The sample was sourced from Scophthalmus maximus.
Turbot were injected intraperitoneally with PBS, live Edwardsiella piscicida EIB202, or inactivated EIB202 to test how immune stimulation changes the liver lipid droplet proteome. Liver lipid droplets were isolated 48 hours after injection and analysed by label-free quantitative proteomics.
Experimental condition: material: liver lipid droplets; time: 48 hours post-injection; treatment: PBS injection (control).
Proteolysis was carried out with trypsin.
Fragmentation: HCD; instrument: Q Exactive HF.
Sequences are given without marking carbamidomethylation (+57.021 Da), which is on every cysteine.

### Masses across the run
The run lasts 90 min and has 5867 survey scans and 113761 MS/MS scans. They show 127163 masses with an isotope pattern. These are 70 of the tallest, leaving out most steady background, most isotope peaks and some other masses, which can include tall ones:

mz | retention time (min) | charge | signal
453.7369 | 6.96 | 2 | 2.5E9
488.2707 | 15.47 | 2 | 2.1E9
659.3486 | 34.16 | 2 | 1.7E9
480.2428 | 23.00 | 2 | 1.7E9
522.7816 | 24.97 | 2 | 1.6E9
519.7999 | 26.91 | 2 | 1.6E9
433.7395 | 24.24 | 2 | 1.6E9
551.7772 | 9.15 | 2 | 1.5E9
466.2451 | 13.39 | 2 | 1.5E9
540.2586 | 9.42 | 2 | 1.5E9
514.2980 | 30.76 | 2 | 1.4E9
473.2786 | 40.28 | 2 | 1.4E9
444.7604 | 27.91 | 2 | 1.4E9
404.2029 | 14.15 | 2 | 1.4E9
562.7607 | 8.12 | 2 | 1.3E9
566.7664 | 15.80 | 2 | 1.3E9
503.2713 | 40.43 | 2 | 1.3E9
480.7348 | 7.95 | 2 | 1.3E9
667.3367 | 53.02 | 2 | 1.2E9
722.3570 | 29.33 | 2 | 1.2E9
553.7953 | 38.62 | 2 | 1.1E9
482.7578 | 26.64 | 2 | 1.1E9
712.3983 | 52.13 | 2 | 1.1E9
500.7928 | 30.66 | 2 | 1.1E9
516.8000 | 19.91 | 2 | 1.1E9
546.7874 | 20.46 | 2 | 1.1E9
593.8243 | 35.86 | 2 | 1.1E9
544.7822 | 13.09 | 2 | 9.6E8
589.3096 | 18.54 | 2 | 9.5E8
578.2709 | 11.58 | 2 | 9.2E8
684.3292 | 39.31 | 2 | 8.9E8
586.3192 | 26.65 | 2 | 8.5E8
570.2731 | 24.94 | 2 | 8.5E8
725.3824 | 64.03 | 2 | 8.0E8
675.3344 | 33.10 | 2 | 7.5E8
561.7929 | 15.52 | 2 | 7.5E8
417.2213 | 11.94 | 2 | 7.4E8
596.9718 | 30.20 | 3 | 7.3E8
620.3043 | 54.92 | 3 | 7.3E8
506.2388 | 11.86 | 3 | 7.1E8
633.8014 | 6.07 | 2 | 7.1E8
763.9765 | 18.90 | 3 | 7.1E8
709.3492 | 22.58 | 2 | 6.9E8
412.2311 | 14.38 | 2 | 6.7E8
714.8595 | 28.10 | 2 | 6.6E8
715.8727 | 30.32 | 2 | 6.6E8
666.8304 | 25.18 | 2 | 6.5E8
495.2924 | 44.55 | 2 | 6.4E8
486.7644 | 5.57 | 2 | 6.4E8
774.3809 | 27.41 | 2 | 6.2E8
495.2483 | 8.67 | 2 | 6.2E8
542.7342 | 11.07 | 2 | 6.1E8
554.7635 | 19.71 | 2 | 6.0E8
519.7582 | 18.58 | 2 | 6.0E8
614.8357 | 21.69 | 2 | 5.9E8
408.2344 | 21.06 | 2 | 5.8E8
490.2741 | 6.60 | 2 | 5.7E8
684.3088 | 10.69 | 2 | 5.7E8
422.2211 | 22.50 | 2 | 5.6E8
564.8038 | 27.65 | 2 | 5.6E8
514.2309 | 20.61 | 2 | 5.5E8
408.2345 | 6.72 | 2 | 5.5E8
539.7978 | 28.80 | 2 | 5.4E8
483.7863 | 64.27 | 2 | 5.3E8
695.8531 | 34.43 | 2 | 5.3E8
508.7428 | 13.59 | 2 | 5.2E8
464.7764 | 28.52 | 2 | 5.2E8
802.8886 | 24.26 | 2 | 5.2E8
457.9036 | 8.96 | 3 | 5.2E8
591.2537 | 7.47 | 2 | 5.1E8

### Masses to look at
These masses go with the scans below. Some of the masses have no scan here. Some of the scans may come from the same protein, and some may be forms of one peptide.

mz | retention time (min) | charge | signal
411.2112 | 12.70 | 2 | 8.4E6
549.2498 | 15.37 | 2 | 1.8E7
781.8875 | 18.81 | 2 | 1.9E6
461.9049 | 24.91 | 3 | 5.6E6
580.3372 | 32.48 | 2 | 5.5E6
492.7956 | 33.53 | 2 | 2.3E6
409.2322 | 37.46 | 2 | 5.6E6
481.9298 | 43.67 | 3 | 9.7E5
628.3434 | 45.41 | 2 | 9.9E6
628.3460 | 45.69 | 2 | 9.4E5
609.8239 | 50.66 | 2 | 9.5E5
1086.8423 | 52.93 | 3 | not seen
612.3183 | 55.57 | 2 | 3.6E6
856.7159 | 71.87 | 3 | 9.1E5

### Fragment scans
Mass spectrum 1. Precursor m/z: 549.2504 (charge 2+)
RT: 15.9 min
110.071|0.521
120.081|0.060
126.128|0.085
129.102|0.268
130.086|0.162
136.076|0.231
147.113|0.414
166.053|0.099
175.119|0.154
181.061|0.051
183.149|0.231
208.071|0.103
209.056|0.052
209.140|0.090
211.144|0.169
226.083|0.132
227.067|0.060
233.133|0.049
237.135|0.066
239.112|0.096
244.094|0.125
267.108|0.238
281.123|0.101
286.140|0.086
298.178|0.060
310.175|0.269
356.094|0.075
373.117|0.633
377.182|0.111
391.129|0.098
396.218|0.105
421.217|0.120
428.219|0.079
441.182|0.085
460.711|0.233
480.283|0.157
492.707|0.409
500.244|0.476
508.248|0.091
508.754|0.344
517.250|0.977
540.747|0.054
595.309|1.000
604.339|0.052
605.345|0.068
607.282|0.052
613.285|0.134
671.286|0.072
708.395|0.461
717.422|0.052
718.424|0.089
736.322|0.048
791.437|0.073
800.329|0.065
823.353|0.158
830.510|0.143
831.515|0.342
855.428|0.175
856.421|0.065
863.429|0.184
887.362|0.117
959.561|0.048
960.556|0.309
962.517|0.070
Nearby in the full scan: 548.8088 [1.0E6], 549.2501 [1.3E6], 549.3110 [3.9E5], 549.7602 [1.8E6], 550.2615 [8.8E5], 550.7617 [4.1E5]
Annotated peaks: no assignments
Shortlist: unidentified

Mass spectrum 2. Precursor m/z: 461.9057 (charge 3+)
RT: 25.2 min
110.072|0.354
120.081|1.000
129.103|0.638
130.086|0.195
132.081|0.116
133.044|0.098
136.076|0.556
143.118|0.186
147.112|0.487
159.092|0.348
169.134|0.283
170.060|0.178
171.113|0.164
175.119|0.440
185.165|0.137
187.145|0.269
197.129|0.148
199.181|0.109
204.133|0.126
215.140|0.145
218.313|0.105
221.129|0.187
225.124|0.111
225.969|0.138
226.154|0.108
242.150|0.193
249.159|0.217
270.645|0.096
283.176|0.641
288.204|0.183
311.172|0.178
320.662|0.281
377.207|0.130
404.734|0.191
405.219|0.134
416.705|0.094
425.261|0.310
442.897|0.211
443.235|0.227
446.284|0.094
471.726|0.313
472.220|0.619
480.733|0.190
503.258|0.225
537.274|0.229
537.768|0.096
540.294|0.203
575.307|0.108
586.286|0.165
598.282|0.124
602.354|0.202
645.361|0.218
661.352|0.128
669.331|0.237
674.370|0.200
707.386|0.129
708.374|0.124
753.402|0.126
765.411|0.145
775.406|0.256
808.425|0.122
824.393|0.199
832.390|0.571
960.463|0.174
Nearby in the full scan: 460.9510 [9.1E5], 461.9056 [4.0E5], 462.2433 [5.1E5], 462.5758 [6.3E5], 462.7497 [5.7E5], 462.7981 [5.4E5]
Annotated peaks: no assignments
Shortlist: no peptide assigned

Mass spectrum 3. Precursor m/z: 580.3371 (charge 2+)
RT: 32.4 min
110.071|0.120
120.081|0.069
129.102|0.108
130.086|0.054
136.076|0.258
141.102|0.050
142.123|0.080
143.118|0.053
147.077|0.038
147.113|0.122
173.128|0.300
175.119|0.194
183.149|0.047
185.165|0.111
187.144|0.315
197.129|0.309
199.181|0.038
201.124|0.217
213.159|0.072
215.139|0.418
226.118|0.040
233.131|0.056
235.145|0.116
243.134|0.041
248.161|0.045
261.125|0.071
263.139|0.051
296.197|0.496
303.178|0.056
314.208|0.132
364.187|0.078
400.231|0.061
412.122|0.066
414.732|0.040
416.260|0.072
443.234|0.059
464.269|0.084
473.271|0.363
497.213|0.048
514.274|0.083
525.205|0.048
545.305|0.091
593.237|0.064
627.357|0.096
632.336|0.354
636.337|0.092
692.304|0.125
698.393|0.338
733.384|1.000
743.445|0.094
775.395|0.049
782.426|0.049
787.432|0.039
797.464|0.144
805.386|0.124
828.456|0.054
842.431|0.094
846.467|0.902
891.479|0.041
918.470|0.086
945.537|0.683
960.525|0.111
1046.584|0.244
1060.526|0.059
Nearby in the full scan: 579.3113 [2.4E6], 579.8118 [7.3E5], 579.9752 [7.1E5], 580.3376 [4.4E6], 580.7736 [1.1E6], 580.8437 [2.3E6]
Annotated peaks:
733.384	y6
846.467	y7
945.537	y8
296.197	b3-H2O
215.139	b2
473.271	y8(2+)
632.336	y5
187.144	a2
197.129	b2-H2O
173.128	internal TV-CO
1046.584	y9
201.124	internal TV
175.119	y1
314.208	b3
185.165	internal VL-CO
545.305	y4
464.269	y8-H2O(2+)
213.159	internal VL
416.260	y3
303.178	y2
828.456	y7-H2O
414.732	y7-H2O(2+)
Shortlist:
* ITVLTSELQR 0.99
Protein: Syntaxin-7 (stx7l, A0A8D3A4T5)
Probable co-eluting peptide: EILLVCEER (2+, m/z 580.80): b2 243.134, y4 593.237, y5 692.304, y6 805.386, y7 918.470

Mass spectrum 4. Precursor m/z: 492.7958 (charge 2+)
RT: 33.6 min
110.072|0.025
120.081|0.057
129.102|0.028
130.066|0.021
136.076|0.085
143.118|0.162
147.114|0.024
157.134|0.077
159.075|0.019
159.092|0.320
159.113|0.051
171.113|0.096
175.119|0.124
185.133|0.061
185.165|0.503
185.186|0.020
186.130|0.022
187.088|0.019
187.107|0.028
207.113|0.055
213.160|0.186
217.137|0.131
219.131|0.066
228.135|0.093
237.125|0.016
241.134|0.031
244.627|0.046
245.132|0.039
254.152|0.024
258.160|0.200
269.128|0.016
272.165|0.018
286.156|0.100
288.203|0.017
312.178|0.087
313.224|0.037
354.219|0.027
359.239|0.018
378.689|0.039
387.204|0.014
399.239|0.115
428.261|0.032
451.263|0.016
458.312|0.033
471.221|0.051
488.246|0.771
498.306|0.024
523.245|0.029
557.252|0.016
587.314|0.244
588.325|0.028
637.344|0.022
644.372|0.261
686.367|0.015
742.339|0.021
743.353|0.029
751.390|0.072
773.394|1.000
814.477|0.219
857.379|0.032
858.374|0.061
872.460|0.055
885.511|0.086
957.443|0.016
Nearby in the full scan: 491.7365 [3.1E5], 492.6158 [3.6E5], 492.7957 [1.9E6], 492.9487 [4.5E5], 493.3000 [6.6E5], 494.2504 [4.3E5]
Annotated peaks:
644.372	y6
814.477	y8
143.118	a2
175.119	y1
171.113	b2
228.135	b3
885.511	y9
458.312	y4
359.239	y3
Shortlist:
* VAGIGEVLAR 0.99
Protein: Dynamin-type G domain-containing protein (mfn2, A0A8D2ZNS7)
Probable co-eluting peptide: LVWVPSER (2+, m/z 493.28): b2 213.160, b3 399.239, y4 488.246, b4 498.306, y5 587.314, y6 773.394, y7 872.460

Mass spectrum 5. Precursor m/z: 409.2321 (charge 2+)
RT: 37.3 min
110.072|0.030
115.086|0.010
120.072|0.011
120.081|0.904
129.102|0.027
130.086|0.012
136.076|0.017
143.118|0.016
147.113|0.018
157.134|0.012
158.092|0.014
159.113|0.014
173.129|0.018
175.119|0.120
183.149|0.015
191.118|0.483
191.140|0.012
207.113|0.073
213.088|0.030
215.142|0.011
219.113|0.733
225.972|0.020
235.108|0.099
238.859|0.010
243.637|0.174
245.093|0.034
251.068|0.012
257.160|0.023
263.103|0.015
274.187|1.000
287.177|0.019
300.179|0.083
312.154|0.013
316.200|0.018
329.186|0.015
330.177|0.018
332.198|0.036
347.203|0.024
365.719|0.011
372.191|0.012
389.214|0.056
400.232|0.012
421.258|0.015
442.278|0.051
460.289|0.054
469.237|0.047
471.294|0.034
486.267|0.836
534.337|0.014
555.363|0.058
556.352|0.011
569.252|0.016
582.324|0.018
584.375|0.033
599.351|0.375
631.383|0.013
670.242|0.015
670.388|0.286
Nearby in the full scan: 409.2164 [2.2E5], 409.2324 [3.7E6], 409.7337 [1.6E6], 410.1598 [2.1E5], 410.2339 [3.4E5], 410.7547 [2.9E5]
Annotated peaks:
274.187	y2
120.081	immonium F
486.267	y4
219.113	b2
191.118	a2
599.351	y5
670.388	y6
243.637	y4(2+)
175.119	y1
300.179	y5(2+)
389.214	y3
469.237	y4-NH3
332.198	b3
213.088	internal PD
257.160	y2-NH3
582.324	y5-NH3
158.092	y1-NH3
312.154	internal PDV
372.191	y3-NH3
Shortlist:
* FALPDVR 0.99
Protein: PRA1 family protein (F2P81_014527, A0A2U9CQB6)

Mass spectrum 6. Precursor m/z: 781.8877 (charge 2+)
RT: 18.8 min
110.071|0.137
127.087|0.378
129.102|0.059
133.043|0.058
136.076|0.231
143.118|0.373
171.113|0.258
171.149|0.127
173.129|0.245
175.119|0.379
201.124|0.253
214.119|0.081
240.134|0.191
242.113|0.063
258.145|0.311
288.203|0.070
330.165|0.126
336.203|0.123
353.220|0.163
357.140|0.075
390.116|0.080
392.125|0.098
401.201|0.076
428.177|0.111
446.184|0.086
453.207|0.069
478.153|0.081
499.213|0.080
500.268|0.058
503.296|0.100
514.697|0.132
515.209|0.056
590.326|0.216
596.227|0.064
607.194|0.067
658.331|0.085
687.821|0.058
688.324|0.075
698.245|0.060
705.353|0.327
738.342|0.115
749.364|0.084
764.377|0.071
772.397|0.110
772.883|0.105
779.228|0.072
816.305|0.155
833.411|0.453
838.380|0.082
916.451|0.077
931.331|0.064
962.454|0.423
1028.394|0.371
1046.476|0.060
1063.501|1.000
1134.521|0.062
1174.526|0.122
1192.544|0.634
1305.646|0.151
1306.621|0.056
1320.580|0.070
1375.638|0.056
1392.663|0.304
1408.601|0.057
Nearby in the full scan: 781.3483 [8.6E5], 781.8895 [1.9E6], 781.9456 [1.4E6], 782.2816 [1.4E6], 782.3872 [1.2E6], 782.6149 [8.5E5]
Annotated peaks:
1063.501	y9
1192.544	y10
833.411	y7
962.454	y8
175.119	y1
143.118	a2
705.353	y6
258.145	b3
1392.663	y12
171.113	b2
201.124	internal SL
173.129	internal SL-CO
590.326	y5
240.134	b3-H2O
353.220	b4-H2O
330.165	internal SLE
1174.526	y10-H2O
772.883	parent-H2O(2+)
503.296	y4
688.324	y6-NH3
288.203	y2
1046.476	y9-NH3
500.268	b5
1375.638	y12-NH3
Shortlist:
* AVSLETEQDSSQLR 0.99
Protein: Syntaxin-7 (stx7l, A0A8D3A4T5)

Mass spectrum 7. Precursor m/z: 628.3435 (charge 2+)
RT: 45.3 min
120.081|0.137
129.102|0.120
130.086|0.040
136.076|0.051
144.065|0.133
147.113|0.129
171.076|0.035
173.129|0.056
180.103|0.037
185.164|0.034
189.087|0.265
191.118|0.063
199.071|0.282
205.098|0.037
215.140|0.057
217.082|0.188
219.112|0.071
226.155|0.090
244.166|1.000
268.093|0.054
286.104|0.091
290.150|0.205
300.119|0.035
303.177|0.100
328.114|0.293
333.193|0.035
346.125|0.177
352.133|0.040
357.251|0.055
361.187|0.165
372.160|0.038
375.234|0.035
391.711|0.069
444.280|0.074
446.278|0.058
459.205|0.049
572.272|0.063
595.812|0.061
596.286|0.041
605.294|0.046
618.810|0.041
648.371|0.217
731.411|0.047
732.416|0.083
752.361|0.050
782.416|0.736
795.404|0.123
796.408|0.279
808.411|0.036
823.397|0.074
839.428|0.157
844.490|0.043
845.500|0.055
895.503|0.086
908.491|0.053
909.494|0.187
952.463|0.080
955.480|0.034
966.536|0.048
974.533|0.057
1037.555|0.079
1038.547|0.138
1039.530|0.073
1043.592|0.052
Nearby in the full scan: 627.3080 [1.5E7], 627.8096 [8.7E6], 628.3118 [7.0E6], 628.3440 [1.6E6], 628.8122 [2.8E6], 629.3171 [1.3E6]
Annotated peaks:
782.416	y7
290.150	b3
361.187	b4
120.081	immonium F
303.177	y2
895.503	y8
219.112	b2
391.711	y7(2+)
191.118	a2
966.536	y9
333.193	a4
Shortlist:
* AFAALPIGPDQR 0.99
Protein: Syntaxin-7 (stx7l, A0A8D3A4T5)
Probable co-eluting peptide: DTELM[Oxidation]GFSIPK (2+, m/z 627.31): y1 147.113, b2 217.082, y2 244.166, b3 346.125, y3 357.251, y4 444.280, b4 459.205, y6 648.371, y7 795.404, y8 908.491

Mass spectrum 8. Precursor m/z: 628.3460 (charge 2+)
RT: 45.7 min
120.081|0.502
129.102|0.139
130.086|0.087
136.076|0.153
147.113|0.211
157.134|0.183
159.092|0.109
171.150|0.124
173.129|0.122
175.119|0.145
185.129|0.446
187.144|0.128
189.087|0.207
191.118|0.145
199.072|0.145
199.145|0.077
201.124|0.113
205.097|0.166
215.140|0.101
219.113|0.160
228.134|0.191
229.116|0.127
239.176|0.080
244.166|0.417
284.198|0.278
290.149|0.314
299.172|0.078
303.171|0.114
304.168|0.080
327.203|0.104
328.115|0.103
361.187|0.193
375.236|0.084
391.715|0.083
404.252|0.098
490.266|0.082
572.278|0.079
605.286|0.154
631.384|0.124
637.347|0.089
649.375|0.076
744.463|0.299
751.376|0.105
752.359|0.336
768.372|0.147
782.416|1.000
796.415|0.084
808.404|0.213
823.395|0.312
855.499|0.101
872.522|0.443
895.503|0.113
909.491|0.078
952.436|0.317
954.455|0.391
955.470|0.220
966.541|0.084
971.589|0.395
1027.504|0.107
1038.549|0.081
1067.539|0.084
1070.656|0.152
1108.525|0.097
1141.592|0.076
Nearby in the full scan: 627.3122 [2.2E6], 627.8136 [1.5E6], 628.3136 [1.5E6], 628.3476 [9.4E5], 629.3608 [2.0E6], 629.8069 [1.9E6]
The same precursor as scan 7 and at about the same time. Shared peaks include that scan's b2, b3, b4, y7, y7(2+), y8 and y9.
Annotated peaks:
782.416	y7
120.081	immonium F
290.149	b3
361.187	b4
219.113	b2
175.119	y1
191.118	a2
895.503	y8
966.541	y9
391.715	y7(2+)
572.278	y5
Shortlist:
* AFAALPIGPDQR 0.99
Protein: Syntaxin-7 (stx7l, A0A8D3A4T5)

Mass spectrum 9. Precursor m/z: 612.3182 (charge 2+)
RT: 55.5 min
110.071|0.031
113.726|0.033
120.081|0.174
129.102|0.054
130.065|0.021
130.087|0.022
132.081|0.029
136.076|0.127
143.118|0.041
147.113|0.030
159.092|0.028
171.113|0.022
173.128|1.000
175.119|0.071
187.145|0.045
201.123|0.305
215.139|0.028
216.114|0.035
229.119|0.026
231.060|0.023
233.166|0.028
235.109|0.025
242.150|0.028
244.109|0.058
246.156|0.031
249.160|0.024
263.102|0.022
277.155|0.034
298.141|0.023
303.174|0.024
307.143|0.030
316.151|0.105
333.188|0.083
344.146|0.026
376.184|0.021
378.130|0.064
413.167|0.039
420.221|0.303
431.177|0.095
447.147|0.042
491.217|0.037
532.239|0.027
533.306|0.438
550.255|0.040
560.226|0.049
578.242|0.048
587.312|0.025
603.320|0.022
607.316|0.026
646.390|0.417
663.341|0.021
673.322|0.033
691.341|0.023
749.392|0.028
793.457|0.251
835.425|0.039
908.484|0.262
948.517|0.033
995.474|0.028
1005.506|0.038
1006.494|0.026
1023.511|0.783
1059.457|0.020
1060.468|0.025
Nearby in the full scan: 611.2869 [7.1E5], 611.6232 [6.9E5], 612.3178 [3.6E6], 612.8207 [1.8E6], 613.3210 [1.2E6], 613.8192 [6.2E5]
Annotated peaks:
173.128	a2
1023.511	y9
533.306	y5
646.390	y6
201.123	b2
420.221	y4
908.484	y8
793.457	y7
120.081	immonium F
316.151	b3
431.177	b4
333.188	y3
175.119	y1
378.130	internal DDF
578.242	b5
550.255	a5
413.167	b4-H2O
1005.506	y9-H2O
491.217	internal LDDF
673.322	b6-H2O
246.156	y2
344.146	internal LDD
229.119	internal LD
1006.494	y9-NH3
235.109	internal DF-CO
298.141	b3-H2O
231.060	internal DD
263.102	internal DF
376.184	internal DFL
Shortlist:
* SLDDFLLSSAR 0.99
Protein: PRA1 family protein (F2P81_014527, A0A2U9CQB6)

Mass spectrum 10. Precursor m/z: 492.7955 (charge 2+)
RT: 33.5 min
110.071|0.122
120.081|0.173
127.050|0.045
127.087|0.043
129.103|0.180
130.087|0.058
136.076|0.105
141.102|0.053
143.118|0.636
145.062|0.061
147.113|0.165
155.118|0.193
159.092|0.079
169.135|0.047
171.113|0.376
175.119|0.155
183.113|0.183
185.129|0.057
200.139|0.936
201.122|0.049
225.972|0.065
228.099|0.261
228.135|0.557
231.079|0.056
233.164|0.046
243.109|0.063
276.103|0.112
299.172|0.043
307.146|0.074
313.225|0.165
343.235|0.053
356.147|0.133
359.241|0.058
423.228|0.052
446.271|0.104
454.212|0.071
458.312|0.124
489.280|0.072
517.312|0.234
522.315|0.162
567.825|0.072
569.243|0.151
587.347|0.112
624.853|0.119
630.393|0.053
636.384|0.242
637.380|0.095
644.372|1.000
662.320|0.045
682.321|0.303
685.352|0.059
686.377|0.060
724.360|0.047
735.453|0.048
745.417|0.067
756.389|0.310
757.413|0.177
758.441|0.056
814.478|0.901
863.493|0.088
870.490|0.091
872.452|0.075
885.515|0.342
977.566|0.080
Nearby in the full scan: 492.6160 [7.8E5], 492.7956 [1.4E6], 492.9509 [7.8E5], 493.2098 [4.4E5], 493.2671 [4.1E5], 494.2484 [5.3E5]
Same precursor as scan 4 and at about the same time. Shared peaks include that scan's b2, b3, y1, y3, y4, y6, y8 and y9.
Annotated peaks:
644.372	y6
200.139	a3
814.478	y8
143.118	a2
228.135	b3
171.113	b2
885.515	y9
175.119	y1
458.312	y4
587.347	y5
359.241	y3
185.129	internal LA
299.172	internal AGIG
Shortlist:
* VAGIGEVLAR 0.99
Protein: Dynamin-type G domain-containing protein (mfn2, A0A8D2ZNS7)

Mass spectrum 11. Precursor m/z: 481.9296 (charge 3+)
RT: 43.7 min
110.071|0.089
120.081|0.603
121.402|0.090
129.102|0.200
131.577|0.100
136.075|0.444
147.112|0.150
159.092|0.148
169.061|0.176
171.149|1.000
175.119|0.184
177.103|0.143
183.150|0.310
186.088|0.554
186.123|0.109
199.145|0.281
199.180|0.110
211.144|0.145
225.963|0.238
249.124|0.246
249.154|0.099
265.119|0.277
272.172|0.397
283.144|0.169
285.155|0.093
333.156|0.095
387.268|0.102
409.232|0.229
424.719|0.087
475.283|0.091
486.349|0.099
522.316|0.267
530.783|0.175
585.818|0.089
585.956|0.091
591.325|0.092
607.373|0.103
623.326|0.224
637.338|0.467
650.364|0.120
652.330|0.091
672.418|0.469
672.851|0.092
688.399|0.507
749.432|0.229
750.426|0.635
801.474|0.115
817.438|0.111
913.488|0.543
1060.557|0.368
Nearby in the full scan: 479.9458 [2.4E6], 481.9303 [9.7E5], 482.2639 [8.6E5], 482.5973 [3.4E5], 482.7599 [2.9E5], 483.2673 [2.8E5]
Annotated peaks:
171.149	a2
750.426	y6
120.081	immonium F
186.088	internal GQ
913.488	y7
637.338	y5
136.075	immonium Y
272.172	y2
1060.557	y8
199.145	b2
522.316	y4
409.232	y3
623.326	y10(2+)
175.119	y1
530.783	y8(2+)
333.156	internal GQF
285.155	internal VGQ
672.851	y11(2+)
110.071	immonium H
Shortlist:
* VVGQFYLDLHPR 0.99
Protein: Thimet oligopeptidase (SMAX5B_016750, A0A2U9C2B4)

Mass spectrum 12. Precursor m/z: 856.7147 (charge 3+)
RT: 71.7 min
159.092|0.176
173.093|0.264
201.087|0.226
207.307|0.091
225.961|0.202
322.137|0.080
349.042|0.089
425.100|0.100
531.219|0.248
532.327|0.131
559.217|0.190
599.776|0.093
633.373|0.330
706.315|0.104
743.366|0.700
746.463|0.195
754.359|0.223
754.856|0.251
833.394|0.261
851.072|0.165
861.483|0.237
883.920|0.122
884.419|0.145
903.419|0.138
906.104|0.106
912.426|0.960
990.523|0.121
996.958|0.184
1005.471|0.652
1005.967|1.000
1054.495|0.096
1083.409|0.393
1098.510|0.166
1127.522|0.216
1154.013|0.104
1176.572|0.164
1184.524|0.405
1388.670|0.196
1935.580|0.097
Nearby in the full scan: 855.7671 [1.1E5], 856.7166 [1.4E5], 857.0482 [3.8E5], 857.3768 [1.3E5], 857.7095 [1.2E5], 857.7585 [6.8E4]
Annotated peaks: no assignments
Shortlist: no confident match

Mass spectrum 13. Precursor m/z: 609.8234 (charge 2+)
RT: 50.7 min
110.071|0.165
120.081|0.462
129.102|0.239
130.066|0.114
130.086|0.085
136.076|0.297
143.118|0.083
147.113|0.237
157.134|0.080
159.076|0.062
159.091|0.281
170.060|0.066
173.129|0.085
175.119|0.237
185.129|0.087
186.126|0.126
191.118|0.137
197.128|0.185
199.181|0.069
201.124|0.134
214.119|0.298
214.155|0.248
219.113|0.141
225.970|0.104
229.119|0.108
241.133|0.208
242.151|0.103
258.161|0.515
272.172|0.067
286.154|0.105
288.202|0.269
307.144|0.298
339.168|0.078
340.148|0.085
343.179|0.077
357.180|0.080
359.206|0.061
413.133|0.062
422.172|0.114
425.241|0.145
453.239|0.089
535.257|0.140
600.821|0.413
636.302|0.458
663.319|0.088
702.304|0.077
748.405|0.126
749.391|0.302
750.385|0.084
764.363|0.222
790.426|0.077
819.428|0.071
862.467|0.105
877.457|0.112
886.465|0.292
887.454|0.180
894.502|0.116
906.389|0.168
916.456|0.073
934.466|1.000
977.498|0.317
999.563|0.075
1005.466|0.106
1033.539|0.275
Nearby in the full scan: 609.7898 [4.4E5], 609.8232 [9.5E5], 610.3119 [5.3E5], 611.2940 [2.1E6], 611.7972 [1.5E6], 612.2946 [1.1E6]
Annotated peaks:
636.302	y5
600.821	parent-H2O(2+)
977.498	y8
749.391	y6
307.144	y2
214.155	a2
129.102	y1-H2O
147.113	y1
535.257	y4
894.502	b8-H2O
422.172	y3
862.467	y7
242.151	b2
453.239	b4-NH3
130.086	y1-NH3
340.148	b3-NH3
357.180	b3
339.168	b3-H2O
Shortlist:
* QLDLLTLDCK 0.99
Protein: Dynamin-type G domain-containing protein (mfn2, A0A8D2ZNS7)

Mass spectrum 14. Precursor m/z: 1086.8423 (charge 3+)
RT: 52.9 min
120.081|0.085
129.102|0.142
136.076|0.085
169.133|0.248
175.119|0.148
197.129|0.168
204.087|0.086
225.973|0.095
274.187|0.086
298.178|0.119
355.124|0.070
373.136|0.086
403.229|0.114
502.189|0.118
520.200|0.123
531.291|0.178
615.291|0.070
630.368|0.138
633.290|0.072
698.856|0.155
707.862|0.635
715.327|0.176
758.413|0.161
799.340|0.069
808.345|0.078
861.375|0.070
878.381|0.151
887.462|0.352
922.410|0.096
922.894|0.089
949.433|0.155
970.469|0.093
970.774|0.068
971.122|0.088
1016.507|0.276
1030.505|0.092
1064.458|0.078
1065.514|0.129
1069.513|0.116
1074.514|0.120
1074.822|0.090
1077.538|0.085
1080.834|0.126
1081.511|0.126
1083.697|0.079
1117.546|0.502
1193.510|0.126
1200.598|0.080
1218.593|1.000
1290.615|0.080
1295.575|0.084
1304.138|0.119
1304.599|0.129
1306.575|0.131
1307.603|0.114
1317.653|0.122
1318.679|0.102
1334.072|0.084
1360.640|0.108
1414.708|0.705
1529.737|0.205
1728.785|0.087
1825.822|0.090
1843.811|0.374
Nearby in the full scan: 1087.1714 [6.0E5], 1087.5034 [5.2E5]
Annotated peaks:
1218.593	y10
1414.708	y12
707.862	y12(2+)
1117.546	y9
1843.811	b16
887.462	y7
1016.507	y8
169.133	internal PV-CO
1529.737	y13
531.291	y4
197.129	internal PV
758.413	y6
698.856	y12-H2O(2+)
175.119	y1
630.368	y5
1080.834	parent-NH3(3+)
520.200	b5-H2O
1317.653	y11
298.178	internal PVT
403.229	y3
1360.640	y23(2+)
922.410	b16(2+)
1728.785	b15
373.136	b4-H2O
274.187	y2
120.081	immonium F
136.076	immonium Y
1295.575	y22-NH3(2+)
1200.598	y10-H2O
808.345	b14(2+)
633.290	b6-H2O
799.340	b14-H2O(2+)
Shortlist:
* ESSSFLEDAYKNDELDPVTTEEQVQEVR picked at isotope +1 0.75
* ESSSFLEDAYKN[Deamidated]DELDPVTTEEQVQEVR 0.25
Protein: Dynamin-type G domain-containing protein (mfn2, A0A8D2ZNS7)

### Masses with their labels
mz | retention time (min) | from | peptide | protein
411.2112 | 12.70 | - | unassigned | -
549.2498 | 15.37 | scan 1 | unassigned | -
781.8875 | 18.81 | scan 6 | AVSLETEQDSSQLR | stx7l
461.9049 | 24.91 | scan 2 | unassigned | -
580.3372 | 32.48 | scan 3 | ITVLTSELQR | stx7l
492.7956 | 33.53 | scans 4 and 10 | VAGIGEVLAR | mfn2
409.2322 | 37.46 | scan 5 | FALPDVR | PRA1 family protein (A0A2U9CQB6)
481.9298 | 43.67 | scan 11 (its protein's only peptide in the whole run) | VVGQFYLDLHPR | Thimet oligopeptidase (A0A2U9C2B4) (rests on one peptide)
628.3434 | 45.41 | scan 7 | AFAALPIGPDQR | stx7l
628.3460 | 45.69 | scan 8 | AFAALPIGPDQR | stx7l
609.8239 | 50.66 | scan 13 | QLDLLTLDCK | mfn2
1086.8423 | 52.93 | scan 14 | ESSSFLEDAYKNDELDPVTTEEQVQEVR picked at isotope +1 (uncertain) | mfn2
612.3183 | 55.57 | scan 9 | SLDDFLLSSAR | PRA1 family protein (A0A2U9CQB6)
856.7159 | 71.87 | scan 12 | unassigned | -

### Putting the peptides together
- Scans 3, 6, 7 and 8: 3 peptides of Syntaxin-7 (stx7l, A0A8D3A4T5). These scans cover residues 77-100 and 123-134 of its 308 residues.
- Scans 4, 10, 13 and 14: 3 peptides of Dynamin-type G domain-containing protein (mfn2, A0A8D2ZNS7). These scans cover residues 53-80, 86-95 and 408-417 of its 766 residues.
- Scans 5 and 9: 2 peptides of PRA1 family protein (F2P81_014527, A0A2U9CQB6). These scans cover residues 11-28 of its 178 residues.